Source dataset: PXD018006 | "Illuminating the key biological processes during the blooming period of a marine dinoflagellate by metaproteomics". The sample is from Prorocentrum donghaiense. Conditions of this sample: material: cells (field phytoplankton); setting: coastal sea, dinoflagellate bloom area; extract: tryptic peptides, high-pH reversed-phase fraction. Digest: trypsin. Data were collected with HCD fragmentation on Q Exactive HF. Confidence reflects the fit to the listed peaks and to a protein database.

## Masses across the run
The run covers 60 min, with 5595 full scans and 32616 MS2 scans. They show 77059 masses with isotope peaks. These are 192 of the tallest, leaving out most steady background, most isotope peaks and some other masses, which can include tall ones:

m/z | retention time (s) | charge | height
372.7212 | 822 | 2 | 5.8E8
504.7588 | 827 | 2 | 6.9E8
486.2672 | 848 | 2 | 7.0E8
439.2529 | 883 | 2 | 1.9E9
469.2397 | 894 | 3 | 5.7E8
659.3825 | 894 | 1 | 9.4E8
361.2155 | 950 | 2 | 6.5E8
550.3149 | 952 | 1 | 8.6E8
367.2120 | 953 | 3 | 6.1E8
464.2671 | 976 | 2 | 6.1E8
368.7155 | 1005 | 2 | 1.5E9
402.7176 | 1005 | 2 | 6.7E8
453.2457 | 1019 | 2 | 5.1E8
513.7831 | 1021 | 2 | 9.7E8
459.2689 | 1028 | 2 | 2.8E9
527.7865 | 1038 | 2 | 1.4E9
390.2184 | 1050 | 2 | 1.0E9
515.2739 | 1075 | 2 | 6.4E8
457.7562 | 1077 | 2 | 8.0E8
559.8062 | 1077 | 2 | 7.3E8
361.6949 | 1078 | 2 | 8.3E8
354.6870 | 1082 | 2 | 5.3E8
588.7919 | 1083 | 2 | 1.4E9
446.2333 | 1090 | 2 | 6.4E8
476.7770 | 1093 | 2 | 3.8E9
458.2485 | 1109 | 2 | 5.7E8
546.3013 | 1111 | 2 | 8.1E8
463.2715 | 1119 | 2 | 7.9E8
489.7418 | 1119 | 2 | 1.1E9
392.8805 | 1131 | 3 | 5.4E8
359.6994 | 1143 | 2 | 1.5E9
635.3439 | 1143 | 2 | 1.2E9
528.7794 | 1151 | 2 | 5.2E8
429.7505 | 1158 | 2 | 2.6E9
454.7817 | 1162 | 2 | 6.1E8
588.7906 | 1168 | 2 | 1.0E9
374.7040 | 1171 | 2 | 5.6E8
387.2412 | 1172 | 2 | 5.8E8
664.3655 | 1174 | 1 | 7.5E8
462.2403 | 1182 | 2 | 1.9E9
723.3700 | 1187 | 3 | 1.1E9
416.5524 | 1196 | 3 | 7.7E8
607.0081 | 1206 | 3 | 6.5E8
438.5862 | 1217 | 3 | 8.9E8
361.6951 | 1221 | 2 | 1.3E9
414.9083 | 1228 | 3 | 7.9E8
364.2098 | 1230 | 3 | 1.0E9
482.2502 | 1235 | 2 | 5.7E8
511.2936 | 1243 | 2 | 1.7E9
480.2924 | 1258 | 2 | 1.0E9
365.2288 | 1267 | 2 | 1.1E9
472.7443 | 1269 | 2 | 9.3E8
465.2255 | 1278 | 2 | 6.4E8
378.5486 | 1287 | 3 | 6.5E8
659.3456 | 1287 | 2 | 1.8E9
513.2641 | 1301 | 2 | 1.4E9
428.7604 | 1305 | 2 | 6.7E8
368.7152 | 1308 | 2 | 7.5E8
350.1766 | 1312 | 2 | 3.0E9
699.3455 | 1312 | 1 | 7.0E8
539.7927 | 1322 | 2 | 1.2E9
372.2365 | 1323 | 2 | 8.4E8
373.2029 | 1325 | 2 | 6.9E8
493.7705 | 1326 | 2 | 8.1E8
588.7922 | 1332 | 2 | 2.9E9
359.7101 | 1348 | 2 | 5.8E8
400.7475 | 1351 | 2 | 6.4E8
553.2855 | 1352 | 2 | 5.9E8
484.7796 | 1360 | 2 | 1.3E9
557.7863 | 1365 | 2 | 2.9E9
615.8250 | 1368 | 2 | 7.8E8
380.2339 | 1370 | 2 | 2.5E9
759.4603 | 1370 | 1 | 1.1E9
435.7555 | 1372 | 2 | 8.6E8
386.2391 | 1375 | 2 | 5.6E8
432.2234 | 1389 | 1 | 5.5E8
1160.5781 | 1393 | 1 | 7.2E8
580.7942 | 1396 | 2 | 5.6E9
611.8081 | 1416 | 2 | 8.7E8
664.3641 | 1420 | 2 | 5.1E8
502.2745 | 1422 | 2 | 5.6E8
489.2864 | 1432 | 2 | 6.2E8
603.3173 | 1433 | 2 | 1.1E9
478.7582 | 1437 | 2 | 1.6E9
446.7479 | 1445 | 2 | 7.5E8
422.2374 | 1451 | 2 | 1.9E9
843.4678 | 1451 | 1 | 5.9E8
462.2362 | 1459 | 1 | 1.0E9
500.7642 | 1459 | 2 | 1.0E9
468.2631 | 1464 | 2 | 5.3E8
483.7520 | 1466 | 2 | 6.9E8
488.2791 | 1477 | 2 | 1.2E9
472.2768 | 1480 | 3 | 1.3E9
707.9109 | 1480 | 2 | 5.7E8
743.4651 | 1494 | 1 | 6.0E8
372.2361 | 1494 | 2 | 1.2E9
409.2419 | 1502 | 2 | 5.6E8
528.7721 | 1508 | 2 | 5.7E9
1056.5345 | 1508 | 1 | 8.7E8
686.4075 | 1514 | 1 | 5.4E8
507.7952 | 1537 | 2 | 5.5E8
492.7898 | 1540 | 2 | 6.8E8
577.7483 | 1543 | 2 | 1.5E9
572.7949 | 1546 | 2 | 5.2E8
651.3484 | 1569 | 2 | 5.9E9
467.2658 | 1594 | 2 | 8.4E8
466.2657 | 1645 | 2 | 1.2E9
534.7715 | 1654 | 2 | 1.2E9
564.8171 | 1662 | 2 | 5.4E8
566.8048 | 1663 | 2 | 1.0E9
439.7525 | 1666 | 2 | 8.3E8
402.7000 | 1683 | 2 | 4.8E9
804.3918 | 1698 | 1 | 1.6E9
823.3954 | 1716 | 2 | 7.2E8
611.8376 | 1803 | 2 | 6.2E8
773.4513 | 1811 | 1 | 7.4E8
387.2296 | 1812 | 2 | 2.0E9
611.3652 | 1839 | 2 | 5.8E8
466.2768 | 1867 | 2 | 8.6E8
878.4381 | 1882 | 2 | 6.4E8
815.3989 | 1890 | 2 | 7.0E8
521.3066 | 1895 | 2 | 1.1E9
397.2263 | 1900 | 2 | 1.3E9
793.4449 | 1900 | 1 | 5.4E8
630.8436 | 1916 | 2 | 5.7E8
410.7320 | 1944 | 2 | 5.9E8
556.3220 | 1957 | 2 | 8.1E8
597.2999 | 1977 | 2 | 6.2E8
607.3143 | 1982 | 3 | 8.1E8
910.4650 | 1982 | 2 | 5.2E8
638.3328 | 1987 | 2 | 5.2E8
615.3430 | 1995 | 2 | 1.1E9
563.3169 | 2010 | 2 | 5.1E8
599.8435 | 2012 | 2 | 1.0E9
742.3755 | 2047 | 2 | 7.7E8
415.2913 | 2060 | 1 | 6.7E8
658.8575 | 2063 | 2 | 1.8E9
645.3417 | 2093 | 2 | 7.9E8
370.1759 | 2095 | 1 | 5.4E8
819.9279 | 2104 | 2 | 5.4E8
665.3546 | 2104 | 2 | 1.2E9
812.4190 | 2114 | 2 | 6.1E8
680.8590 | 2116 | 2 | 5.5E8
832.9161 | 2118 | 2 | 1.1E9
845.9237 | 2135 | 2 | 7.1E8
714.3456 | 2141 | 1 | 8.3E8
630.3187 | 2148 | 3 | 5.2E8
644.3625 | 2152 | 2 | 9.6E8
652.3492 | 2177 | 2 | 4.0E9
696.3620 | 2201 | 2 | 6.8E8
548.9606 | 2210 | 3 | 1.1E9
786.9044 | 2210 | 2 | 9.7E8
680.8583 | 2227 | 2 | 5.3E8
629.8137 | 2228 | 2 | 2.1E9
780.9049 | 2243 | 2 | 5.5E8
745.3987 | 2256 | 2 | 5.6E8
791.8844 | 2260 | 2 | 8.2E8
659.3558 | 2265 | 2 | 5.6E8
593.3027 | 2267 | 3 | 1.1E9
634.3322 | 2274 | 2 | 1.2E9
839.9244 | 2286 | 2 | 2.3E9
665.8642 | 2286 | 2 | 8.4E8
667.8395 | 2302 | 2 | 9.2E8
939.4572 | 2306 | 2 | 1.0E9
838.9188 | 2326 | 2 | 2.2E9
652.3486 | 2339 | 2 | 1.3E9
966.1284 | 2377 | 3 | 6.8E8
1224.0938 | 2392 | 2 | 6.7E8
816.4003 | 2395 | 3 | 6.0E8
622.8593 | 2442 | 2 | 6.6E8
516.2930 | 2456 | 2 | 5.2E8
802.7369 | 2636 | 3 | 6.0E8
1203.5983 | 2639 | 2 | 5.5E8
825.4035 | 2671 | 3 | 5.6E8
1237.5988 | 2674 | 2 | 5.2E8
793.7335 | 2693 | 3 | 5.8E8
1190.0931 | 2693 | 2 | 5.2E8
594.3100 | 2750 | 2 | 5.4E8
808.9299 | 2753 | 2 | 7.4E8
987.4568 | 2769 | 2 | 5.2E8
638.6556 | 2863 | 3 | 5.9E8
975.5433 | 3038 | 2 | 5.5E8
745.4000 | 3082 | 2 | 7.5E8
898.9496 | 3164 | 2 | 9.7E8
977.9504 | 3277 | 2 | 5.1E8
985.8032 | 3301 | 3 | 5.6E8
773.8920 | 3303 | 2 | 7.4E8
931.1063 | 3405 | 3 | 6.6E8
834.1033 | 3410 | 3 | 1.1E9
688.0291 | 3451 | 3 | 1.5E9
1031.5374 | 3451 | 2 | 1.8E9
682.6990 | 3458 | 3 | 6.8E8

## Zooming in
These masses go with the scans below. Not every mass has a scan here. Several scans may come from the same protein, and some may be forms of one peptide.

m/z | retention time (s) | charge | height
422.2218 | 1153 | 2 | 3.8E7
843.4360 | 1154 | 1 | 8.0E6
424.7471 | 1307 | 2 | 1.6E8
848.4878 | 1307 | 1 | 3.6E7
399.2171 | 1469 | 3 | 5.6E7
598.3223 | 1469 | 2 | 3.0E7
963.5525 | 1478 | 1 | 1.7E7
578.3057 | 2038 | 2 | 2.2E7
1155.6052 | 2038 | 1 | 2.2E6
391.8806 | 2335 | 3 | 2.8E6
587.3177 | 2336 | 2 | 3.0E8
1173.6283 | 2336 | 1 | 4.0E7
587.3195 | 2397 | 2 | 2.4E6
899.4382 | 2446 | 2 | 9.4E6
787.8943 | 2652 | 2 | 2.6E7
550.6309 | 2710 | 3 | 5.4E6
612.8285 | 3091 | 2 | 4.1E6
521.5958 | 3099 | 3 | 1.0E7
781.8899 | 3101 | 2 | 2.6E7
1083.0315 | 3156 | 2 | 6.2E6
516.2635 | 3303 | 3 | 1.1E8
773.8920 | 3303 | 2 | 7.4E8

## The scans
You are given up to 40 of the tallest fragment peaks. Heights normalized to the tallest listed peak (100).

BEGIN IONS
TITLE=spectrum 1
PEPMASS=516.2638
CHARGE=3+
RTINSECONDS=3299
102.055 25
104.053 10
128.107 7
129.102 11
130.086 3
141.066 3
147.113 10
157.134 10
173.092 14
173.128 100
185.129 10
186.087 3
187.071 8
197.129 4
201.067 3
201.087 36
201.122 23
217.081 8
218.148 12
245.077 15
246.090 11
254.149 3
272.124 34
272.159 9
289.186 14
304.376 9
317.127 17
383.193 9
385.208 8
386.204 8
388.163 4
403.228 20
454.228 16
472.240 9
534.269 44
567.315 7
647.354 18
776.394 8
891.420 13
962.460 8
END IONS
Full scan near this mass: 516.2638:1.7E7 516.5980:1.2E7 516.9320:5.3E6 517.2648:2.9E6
Ions assigned:
  102.055 imm. E
  104.053 imm. M
  129.102 y1-H2O
  130.086 y1-NH3
  147.113 y1
  157.134 internal-IA-CO
  173.092 internal-AE-CO
  173.128 a2
  185.129 internal-IA
  186.087 internal-NA
  187.071 internal-AD
  201.087 internal-AE
  201.122 b2
  217.081 internal-DE-CO
  218.148 y2
  245.077 internal-DE
  246.090 internal-MN
  254.149 b3-H2O
  272.124 internal-AEA
  272.159 b3
  289.186 y3
  317.127 internal-MNA
  383.193 b4-H2O
  385.208 internal-IAEA
  386.204 y4-NH3
  388.163 internal-MNAA
  403.228 y4
  454.228 b5-H2O
  472.240 b5
  534.269 y5
  567.315 b6-H2O
  647.354 y6
  776.394 y7
  891.420 y8
  962.460 y9
Ranked matches:
  SIAEALADEIMNAAK, probability 99%
Protein: Small ribosomal subunit protein uS7 domain-containing protein (PCOR1329_LOCUS67788, A0ABN9WM38, Prorocentrum cordatum)

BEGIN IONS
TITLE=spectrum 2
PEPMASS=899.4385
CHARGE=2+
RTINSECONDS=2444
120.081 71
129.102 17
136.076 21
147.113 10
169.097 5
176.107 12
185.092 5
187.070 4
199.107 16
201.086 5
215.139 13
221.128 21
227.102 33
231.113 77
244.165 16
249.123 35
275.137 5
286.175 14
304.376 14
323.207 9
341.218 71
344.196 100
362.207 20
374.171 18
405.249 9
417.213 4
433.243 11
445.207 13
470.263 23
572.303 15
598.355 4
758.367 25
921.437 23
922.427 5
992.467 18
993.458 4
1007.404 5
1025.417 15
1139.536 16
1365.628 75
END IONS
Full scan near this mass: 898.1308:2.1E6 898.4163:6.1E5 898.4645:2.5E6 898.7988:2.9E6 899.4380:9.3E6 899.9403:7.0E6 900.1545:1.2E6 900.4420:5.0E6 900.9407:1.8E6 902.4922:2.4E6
Ions assigned:
  120.081 imm. F
  129.102 y1-H2O
  136.076 imm. Y
  147.113 y1
  169.097 internal-AP
  185.092 internal-SP
  187.070 internal-GE
  199.107 internal-PE-CO
  215.139 internal-TL
  221.128 a2
  227.102 internal-PE
  231.113 b2-H2O
  244.165 y2
  249.123 b2
  286.175 internal-TLA
  323.207 y3-H2O
  341.218 y3
  344.196 b3-H2O
  362.207 b3
  374.171 internal-PEF
  405.249 a4
  433.243 b4
  445.207 internal-APEF
  572.303 y6
  758.367 y8
  921.437 y9
  992.467 y10
  1139.536 y11
  1365.628 y13
Ranked matches:
  FTLAPEFAYGESGSPPK, probability 99%
Protein: peptidylprolyl isomerase (PCOR1329_LOCUS35560, A0ABN9T4Q8, Prorocentrum cordatum)

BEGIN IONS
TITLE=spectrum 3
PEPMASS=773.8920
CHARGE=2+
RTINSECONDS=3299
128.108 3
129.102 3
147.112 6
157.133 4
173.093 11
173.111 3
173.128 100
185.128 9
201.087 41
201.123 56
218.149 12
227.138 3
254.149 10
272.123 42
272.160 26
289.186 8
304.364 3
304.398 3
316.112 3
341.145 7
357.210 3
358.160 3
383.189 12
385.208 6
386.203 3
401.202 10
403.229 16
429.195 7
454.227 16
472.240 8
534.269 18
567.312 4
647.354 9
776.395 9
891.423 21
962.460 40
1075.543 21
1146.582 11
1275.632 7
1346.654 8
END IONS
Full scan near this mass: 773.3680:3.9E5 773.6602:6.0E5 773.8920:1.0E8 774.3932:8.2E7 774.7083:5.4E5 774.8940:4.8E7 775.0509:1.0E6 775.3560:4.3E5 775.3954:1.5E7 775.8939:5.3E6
The same neutral mass as scan 1, in a different charge state and at about the same time. Recurring here: scan 1's y2, y3, y4, y5, y6, y7, y8 and y9.
Ions assigned:
  129.102 y1-H2O
  147.112 y1
  157.133 internal-IA-CO
  173.093 internal-AE-CO
  173.128 a2
  185.128 internal-IA
  201.087 internal-AE
  201.123 b2
  218.149 y2
  254.149 b3-H2O
  272.123 internal-AEA
  272.160 b3
  289.186 y3
  316.112 internal-ADE
  358.160 internal-DEI
  383.189 b4-H2O
  385.208 internal-IAEA
  386.203 y4-NH3
  401.202 b4
  403.229 y4
  429.195 internal-LADE
  454.227 b5-H2O
  472.240 b5
  534.269 y5
  567.312 b6-H2O
  647.354 y6
  776.395 y7
  891.423 y8
  962.460 y9
  1075.543 y10
  1146.582 y11
  1275.632 y12
  1346.654 y13
Ranked matches:
  SIAEALADEIMNAAK, probability 99%
Protein: Small ribosomal subunit protein uS7 domain-containing protein (PCOR1329_LOCUS67788, A0ABN9WM38, Prorocentrum cordatum)

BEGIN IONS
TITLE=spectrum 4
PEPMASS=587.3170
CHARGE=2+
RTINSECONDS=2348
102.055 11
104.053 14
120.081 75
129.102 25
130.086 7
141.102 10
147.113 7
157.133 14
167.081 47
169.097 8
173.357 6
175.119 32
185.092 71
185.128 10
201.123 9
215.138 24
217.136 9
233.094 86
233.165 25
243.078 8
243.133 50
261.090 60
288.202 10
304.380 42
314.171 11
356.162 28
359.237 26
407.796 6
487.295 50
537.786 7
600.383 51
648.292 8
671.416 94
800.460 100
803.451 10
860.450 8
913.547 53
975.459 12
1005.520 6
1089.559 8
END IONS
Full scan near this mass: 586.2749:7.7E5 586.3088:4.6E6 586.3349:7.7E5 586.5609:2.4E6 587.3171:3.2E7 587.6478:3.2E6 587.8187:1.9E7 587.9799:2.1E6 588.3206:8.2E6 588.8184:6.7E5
Ions assigned:
  102.055 a1
  104.053 imm. M
  157.133 internal-AI-CO
  175.119 y1
  185.128 internal-AI
  215.138 internal-LE-CO
  233.094 a2
  243.078 b2-H2O
  243.133 internal-LE
  261.090 b2
  288.202 y2
  314.171 internal-LEA
  356.162 b3-H2O
  359.237 y3
  487.295 y4
  600.383 y5
  671.416 y6
  800.460 y7
  913.547 y8
Ranked matches:
  EMLEAIQALR, probability 99%
Protein: Uncharacterized protein (PCOR1329_LOCUS43130, A0ABN9TWZ5, Prorocentrum cordatum)

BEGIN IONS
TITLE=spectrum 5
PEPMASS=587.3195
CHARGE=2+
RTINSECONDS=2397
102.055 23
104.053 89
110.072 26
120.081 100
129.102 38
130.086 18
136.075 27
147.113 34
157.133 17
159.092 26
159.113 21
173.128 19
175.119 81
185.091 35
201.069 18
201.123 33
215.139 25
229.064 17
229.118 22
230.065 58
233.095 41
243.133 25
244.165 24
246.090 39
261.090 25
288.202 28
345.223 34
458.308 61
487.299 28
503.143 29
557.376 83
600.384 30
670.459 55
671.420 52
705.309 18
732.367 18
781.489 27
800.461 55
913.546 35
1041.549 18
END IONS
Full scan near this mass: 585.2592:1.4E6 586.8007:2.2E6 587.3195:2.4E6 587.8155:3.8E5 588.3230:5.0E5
Same precursor as scan 4. Shared peaks include scan 4's b2, y1, y2, y4, y5, y6, y7 and y8.
Ions assigned:
  102.055 a1
  104.053 imm. M
  175.119 y1
  233.095 a2
  261.090 b2
  288.202 y2
  487.299 y4
  600.384 y5
  671.420 y6
  800.461 y7
  913.546 y8
Ranked matches:
  EMLEAIQALR, probability 99%
Protein: Uncharacterized protein (PCOR1329_LOCUS43130, A0ABN9TWZ5, Prorocentrum cordatum)

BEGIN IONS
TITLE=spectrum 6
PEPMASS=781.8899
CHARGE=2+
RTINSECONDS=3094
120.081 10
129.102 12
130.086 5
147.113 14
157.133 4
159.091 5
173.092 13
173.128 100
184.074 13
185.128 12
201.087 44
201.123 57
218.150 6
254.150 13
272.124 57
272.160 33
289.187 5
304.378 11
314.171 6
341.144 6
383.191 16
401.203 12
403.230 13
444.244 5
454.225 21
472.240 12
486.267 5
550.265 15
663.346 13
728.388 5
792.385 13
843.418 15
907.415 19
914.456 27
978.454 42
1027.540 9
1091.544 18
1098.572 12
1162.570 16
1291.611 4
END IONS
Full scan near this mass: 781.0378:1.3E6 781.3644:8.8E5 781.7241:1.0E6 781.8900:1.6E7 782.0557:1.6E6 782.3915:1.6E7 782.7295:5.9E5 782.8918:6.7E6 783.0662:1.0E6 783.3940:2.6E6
Compared with scan 1, the neutral mass is about 16.00 Da heavier. The peaks in common include scan 1's b2, b3, b5, y1, y2, y3 and y4. Moved by the same mass: that scan's y5 to 550.265, y6 to 663.346, y7 to 792.385, y8 to 907.415, y9 to 978.454.
Ions assigned:
  129.102 y1-H2O
  130.086 y1-NH3
  147.113 y1
  157.133 internal-IA-CO
  173.092 internal-AE-CO
  173.128 a2
  185.128 internal-IA
  201.087 internal-AE
  201.123 b2
  218.150 y2
  254.150 b3-H2O
  272.124 internal-AEA
  272.160 b3
  289.187 y3
  314.171 internal-IAE
  383.191 b4-H2O
  401.203 b4
  403.230 y4
  444.244 a5
  454.225 b5-H2O
  472.240 b5
  486.267 y5-CH4SO
  550.265 y5
  663.346 y6
  728.388 y7-CH4SO
  792.385 y7
  843.418 y8-CH4SO
  907.415 y8
  914.456 y9-CH4SO
  978.454 y9
  1027.540 y10-CH4SO
  1091.544 y10
  1098.572 y11-CH4SO
  1162.570 y11
  1291.611 y12
Ranked matches:
  SIAEALADEIM[+15.9949]NAAK, probability 99%
Protein: Small ribosomal subunit protein uS7 domain-containing protein (PCOR1329_LOCUS67788, A0ABN9WM38, Prorocentrum cordatum)

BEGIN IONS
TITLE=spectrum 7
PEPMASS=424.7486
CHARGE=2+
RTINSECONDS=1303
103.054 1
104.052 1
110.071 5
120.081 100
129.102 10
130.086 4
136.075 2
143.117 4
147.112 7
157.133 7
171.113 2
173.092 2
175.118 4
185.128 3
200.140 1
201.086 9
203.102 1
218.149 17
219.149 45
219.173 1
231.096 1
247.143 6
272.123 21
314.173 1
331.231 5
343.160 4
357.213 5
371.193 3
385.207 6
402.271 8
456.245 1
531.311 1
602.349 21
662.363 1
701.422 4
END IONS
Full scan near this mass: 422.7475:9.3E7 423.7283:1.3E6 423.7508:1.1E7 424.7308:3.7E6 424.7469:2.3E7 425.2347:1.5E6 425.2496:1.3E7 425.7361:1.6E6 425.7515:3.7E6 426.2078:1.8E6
Ions assigned:
  120.081 imm. F
  129.102 y1-H2O
  130.086 y1-NH3
  143.117 internal-VA-CO
  147.112 y1
  157.133 internal-AI-CO
  171.113 internal-VA
  173.092 internal-AE-CO
  185.128 internal-AI
  200.140 y2-H2O
  201.086 internal-AE
  218.149 y2
  219.149 a2
  247.143 b2
  272.123 internal-AEA
  314.173 internal-EAI
  331.231 y3
  371.193 internal-VAEA
  385.207 internal-AEAI
  402.271 y4
  531.311 y5
  602.349 y6
  701.422 y7
Ranked matches:
  FVAEAIAK, probability 99%
Protein: GDP-L-fucose synthase (PCOR1329_LOCUS82281, A0ABN9Y4F7, Prorocentrum cordatum)

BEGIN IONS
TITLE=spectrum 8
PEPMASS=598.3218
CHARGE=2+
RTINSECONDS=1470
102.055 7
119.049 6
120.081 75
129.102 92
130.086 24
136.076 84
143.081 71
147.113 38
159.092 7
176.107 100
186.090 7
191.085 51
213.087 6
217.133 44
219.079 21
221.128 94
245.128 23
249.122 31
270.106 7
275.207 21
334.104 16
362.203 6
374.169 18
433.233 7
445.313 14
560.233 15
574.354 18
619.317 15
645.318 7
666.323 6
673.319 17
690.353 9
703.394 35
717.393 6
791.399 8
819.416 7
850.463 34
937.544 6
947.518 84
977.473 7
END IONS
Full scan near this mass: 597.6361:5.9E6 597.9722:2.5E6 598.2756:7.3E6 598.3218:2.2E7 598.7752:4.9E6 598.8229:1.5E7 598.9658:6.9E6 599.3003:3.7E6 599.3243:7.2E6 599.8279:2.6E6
Ions assigned:
  102.055 imm. E
  120.081 imm. F
  129.102 y1-H2O
  130.086 y1-NH3
  147.113 y1
  217.133 internal-PF-CO
  221.128 a2
  245.128 internal-PF
  249.122 b2
  275.207 y2
  374.169 internal-PFE
  445.313 y4
  560.233 internal-PFEEG
  574.354 y5
  673.319 internal-PFEEGI
  703.394 y6
  850.463 y7
  947.518 y8
Ranked matches:
  FTPFEEGIKK, probability 99%
Protein: GDP-L-fucose synthase (PCOR1329_LOCUS82281, A0ABN9Y4F7, Prorocentrum cordatum)

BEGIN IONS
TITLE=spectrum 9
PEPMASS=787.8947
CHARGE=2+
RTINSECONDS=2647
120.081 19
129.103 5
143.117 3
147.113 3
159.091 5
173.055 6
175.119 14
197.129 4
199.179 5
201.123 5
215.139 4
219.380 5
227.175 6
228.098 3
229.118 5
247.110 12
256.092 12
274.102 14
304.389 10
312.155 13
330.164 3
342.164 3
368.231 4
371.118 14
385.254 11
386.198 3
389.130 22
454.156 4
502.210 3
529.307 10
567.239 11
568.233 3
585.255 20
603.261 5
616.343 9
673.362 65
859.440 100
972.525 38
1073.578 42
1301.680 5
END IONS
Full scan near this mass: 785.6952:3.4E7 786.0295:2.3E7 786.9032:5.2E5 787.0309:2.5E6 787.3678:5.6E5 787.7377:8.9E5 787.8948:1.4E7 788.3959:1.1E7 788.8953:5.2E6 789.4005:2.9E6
Ions assigned:
  159.091 imm. W
  173.055 b2
  175.119 y1
  197.129 internal-LT-H2O
  201.123 internal-DL-CO
  215.139 internal-LT
  229.118 internal-DL
  256.092 b3-H2O
  274.102 b3
  312.155 internal-TDL-H2O
  330.164 internal-TDL
  368.231 y3-NH3
  371.118 b4-H2O
  385.254 y3
  389.130 b4
  502.210 b5
  529.307 y5
  585.255 b6-H2O
  603.261 b6
  616.343 y6
  673.362 y7
  859.440 y8
  972.525 y9
  1073.578 y10
  1301.680 y12
Ranked matches:
  DGTDLTIWGSGSPLR, probability 99%
Protein: GDP-L-fucose synthase (PCOR1329_LOCUS82281, A0ABN9Y4F7, Prorocentrum cordatum)

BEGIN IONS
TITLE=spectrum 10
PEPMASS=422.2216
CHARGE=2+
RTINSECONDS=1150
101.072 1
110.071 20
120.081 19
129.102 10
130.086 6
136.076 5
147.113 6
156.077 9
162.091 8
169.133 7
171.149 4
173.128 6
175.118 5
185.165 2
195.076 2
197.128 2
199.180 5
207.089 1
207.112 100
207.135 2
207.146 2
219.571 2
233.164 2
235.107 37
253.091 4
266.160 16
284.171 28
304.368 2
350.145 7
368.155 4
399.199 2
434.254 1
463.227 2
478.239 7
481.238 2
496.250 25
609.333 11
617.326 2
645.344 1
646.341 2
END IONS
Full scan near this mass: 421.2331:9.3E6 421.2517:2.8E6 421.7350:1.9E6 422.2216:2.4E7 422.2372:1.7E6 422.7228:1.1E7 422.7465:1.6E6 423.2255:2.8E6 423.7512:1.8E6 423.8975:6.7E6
Ions assigned:
  110.071 imm. H
  120.081 imm. F
  129.102 y1-H2O
  130.086 y1-NH3
  147.113 y1
  207.112 a2
  235.107 b2
  253.091 internal-DH
  266.160 y2-H2O
  284.171 y2
  350.145 internal-PDH
  399.199 y3
  463.227 internal-LPDH
  478.239 y4-H2O
  496.250 y4
  609.333 y5
Ranked matches:
  SFLPDHK, probability 99%
Protein: GDP-L-fucose synthase (PCOR1329_LOCUS82281, A0ABN9Y4F7, Prorocentrum cordatum)

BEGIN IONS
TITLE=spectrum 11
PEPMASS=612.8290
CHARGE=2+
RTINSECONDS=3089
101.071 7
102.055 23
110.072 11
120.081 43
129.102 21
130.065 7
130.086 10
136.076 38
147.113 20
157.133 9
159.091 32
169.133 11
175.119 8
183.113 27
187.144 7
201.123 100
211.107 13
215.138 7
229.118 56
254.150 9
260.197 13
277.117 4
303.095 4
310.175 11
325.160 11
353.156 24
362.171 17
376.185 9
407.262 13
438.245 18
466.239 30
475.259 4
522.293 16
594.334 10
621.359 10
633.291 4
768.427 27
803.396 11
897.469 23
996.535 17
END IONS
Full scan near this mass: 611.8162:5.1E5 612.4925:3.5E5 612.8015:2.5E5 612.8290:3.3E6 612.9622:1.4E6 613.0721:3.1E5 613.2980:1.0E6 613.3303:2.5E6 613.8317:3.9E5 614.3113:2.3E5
Ions assigned:
  102.055 a1
  120.081 imm. F
  129.102 y1-H2O
  130.086 y1-NH3
  147.113 y1
  201.123 a2
  211.107 b2-H2O
  229.118 b2
  260.197 y2
  277.117 internal-EF
  310.175 b3-H2O
  362.171 internal-FVD
  376.185 internal-VEF
  407.262 y3
  522.293 y4
  621.359 y5
  768.427 y6
  897.469 y7
  996.535 y8
Ranked matches:
  EVVEFVDFLK, probability 99%
Protein: AAA+ ATPase domain-containing protein (PCOR1329_LOCUS22115, A0ABN9RMN8, Prorocentrum cordatum)

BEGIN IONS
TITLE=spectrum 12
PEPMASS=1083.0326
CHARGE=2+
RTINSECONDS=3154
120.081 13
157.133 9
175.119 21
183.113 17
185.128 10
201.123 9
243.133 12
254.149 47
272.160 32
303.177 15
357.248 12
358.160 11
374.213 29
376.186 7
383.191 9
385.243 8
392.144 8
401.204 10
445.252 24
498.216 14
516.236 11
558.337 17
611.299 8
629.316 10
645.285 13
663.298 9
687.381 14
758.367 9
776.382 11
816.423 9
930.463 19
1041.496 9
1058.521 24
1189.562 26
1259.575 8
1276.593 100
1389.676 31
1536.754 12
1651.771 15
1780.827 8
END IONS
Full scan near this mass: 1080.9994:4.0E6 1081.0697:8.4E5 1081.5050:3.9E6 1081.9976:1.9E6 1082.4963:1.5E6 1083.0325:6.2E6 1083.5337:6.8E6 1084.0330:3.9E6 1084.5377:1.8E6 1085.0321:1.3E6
Ions assigned:
  120.081 imm. F
  157.133 a2
  175.119 y1
  183.113 internal-SL-H2O
  185.128 b2
  201.123 internal-SL
  243.133 internal-LE
  254.149 b3-H2O
  272.160 b3
  303.177 y2
  357.248 a4
  358.160 internal-LED
  374.213 y3
  376.186 internal-DFI
  385.243 b4
  392.144 internal-EDF
  401.204 internal-ASLE
  445.252 y4
  558.337 y5
  611.299 b6-H2O
  629.316 b6
  687.381 y6
  758.367 b7-H2O
  776.382 b7
  816.423 y7
  930.463 y8
  1041.496 y9-NH3
  1058.521 y9
  1189.562 y10
  1259.575 y11-NH3
  1276.593 y11
  1389.676 y12
  1536.754 y13
  1651.771 y14
  1780.827 y15
Ranked matches:
  LASLEDFISMQNEELAAQR, probability 99%
Protein: Cilia- and flagella-associated protein 157 (PCOR1329_LOCUS80238, A0ABN9XXB8, Prorocentrum cordatum)

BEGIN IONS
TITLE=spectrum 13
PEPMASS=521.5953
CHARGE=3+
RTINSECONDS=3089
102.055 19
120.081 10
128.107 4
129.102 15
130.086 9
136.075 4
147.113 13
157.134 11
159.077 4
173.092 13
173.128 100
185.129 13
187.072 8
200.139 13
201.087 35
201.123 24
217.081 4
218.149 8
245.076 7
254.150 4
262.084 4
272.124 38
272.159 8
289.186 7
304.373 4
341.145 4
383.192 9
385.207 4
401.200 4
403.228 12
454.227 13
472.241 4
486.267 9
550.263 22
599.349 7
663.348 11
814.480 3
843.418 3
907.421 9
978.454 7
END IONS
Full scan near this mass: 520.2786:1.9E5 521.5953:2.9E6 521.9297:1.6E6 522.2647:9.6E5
Same neutral mass as scan 6, at another charge and at about the same time. Shared peaks include that scan's y1, y2, y3, y4, y5, y6, y8 and y9.
Ions assigned:
  102.055 imm. E
  129.102 y1-H2O
  130.086 y1-NH3
  147.113 y1
  157.134 internal-IA-CO
  159.077 internal-AD-CO
  173.092 internal-AE-CO
  173.128 a2
  185.129 internal-IA
  187.072 internal-AD
  200.139 y2-H2O
  201.087 internal-AE
  201.123 b2
  217.081 internal-DE-CO
  218.149 y2
  245.076 internal-DE
  254.150 b3-H2O
  262.084 internal-M[+15.9949]N
  272.124 internal-AEA
  272.159 b3
  289.186 y3
  383.192 b4-H2O
  385.207 internal-IAEA
  401.200 b4
  403.228 y4
  454.227 b5-H2O
  472.241 b5
  486.267 y5-CH4SO
  550.263 y5
  599.349 y6-CH4SO
  663.348 y6
  843.418 y8-CH4SO
  907.421 y8
  978.454 y9
Ranked matches:
  SIAEALADEIM[+15.9949]NAAK, probability 99%
Protein: Small ribosomal subunit protein uS7 domain-containing protein (PCOR1329_LOCUS67788, A0ABN9WM38, Prorocentrum cordatum)

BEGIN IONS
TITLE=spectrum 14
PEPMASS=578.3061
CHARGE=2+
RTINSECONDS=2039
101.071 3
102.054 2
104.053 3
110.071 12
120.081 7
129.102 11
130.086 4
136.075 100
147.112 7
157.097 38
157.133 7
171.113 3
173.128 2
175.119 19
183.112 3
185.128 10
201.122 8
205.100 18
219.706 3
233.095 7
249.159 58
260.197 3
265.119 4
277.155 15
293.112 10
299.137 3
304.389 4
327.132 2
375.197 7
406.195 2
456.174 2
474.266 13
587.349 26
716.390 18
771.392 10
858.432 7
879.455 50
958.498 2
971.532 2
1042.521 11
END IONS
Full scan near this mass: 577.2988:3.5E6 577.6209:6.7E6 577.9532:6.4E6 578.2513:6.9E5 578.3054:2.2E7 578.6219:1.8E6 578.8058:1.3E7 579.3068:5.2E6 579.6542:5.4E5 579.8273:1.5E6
Ions assigned:
  102.054 imm. E
  136.075 imm. Y
  171.113 internal-VA
  175.119 y1
  249.159 a2
  265.119 internal-YE-CO
  277.155 b2
  293.112 internal-YE
  299.137 internal-YY-CO
  327.132 internal-YY
  375.197 y3
  406.195 internal-YEL
  456.174 internal-YYE
  474.266 y4
  587.349 y5
  716.390 y6
  879.455 y7
  1042.521 y8
Ranked matches:
  LYYELVAER, probability 99%
Protein: Tubulin alpha chain (PCOR1329_LOCUS59089, A0ABN9VP90, Prorocentrum cordatum)

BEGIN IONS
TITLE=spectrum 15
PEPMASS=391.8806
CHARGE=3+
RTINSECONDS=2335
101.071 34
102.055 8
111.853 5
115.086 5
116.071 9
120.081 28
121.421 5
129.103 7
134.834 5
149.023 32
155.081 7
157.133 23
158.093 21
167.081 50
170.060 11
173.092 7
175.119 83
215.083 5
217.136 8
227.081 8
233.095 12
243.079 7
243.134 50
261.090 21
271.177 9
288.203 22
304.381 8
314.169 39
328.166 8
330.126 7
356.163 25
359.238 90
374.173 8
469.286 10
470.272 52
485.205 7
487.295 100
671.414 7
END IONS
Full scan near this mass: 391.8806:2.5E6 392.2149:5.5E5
Same neutral mass as scan 4, at another charge and at about the same time. Shared peaks include that scan's b2, y1, y2, y3, y4 and y6.
Ions assigned:
  101.071 imm. Q
  102.055 a1
  158.093 y1-NH3
  175.119 y1
  233.095 a2
  243.079 b2-H2O
  243.134 internal-LE
  261.090 b2
  271.177 y2-NH3
  288.203 y2
  314.169 internal-LEA
  356.163 b3-H2O
  359.238 y3
  374.173 b3
  469.286 y4-H2O
  470.272 y4-NH3
  485.205 b4-H2O
  487.295 y4
  671.414 y6
Ranked matches:
  EMLEAIQALR, probability 99%
Protein: Uncharacterized protein (PCOR1329_LOCUS43130, A0ABN9TWZ5, Prorocentrum cordatum)

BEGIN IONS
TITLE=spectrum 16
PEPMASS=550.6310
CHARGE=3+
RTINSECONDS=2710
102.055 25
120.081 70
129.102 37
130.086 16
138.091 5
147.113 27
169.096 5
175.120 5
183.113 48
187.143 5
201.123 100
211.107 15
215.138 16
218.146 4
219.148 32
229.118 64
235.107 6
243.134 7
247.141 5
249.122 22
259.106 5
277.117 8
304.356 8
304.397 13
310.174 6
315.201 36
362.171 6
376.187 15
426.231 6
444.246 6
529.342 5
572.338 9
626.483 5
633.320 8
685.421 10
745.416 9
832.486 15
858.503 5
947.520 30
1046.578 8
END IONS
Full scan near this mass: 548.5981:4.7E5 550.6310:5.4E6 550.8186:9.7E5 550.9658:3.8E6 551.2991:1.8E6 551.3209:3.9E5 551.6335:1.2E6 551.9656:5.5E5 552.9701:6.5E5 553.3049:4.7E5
Relative to scan 11, the neutral mass is about 425.23 Da heavier. The peaks in common include that scan's b2 and y1. Shifted by that mass: scan 11's y2 to 685.421 (y6 here), y3 to 832.486 (y7 here), y4 to 947.520 (y8 here), y5 to 1046.578 (y9 here).
Ions assigned:
  102.055 a1
  120.081 imm. F
  129.102 y1-H2O
  130.086 y1-NH3
  147.113 y1
  169.096 internal-PA
  201.123 a2
  211.107 b2-H2O
  218.146 y2
  219.148 internal-FV-CO
  229.118 b2
  247.141 internal-FV
  249.122 internal-EF-CO
  259.106 internal-EF-H2O
  277.117 internal-EF
  310.174 b3-H2O
  315.201 y3
  362.171 internal-FVD
  376.187 internal-VEF
  426.231 y4-H2O
  444.246 y4
  572.338 y5
  685.421 y6
  832.486 y7
  947.520 y8
  1046.578 y9
Ranked matches:
  EVVEFVDFLKEPAK, probability 99%
Protein: AAA+ ATPase domain-containing protein (PCOR1329_LOCUS22115, A0ABN9RMN8, Prorocentrum cordatum)

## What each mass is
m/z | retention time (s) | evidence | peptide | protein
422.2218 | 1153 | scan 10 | SFLPDHK | GDP-L-fucose synthase (A0ABN9Y4F7)
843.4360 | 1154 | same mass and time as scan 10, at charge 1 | SFLPDHK | GDP-L-fucose synthase (A0ABN9Y4F7)
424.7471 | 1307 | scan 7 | FVAEAIAK | GDP-L-fucose synthase (A0ABN9Y4F7)
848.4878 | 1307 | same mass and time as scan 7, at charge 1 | FVAEAIAK | GDP-L-fucose synthase (A0ABN9Y4F7)
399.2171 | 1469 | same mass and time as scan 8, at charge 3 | FTPFEEGIKK | GDP-L-fucose synthase (A0ABN9Y4F7)
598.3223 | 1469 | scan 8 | FTPFEEGIKK | GDP-L-fucose synthase (A0ABN9Y4F7)
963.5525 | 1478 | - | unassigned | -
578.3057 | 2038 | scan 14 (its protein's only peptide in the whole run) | LYYELVAER | Tubulin alpha chain (A0ABN9VP90) (rests on one peptide)
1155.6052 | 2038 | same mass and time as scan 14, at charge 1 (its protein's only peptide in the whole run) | LYYELVAER | Tubulin alpha chain (A0ABN9VP90) (rests on one peptide)
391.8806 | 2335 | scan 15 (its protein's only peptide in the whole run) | EMLEAIQALR | Uncharacterized protein (A0ABN9TWZ5) (rests on one peptide)
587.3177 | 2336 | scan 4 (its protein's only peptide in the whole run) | EMLEAIQALR | Uncharacterized protein (A0ABN9TWZ5) (rests on one peptide)
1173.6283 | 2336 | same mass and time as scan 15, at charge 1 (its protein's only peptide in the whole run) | EMLEAIQALR | Uncharacterized protein (A0ABN9TWZ5) (rests on one peptide)
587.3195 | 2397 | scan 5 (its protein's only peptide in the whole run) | EMLEAIQALR | Uncharacterized protein (A0ABN9TWZ5) (rests on one peptide)
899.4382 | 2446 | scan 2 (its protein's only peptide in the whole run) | FTLAPEFAYGESGSPPK | peptidylprolyl isomerase (A0ABN9T4Q8) (rests on one peptide)
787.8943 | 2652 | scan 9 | DGTDLTIWGSGSPLR | GDP-L-fucose synthase (A0ABN9Y4F7)
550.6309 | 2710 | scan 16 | EVVEFVDFLKEPAK | AAA+ ATPase domain-containing protein (A0ABN9RMN8)
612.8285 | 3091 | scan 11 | EVVEFVDFLK | AAA+ ATPase domain-containing protein (A0ABN9RMN8)
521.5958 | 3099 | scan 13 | SIAEALADEIM[+15.9949]NAAK | Small ribosomal subunit protein uS7 domain-containing protein (A0ABN9WM38)
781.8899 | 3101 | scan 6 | SIAEALADEIM[+15.9949]NAAK | Small ribosomal subunit protein uS7 domain-containing protein (A0ABN9WM38)
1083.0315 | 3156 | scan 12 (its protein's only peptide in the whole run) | LASLEDFISMQNEELAAQR | Cilia- and flagella-associated protein 157 (A0ABN9XXB8) (rests on one peptide)
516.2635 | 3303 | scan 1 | SIAEALADEIMNAAK | Small ribosomal subunit protein uS7 domain-containing protein (A0ABN9WM38)
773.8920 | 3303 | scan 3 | SIAEALADEIMNAAK | Small ribosomal subunit protein uS7 domain-containing protein (A0ABN9WM38)

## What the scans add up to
- Scans 7, 8, 9 and 10: 4 peptides of GDP-L-fucose synthase (PCOR1329_LOCUS82281, A0ABN9Y4F7, Prorocentrum cordatum). These scans cover residues 196-210, 249-256 and 286-302 of its 316 residues.
- Scans 11 and 16: 2 peptides of AAA+ ATPase domain-containing protein (PCOR1329_LOCUS22115, A0ABN9RMN8, Prorocentrum cordatum). These scans cover residues 310-323 of its 536 residues.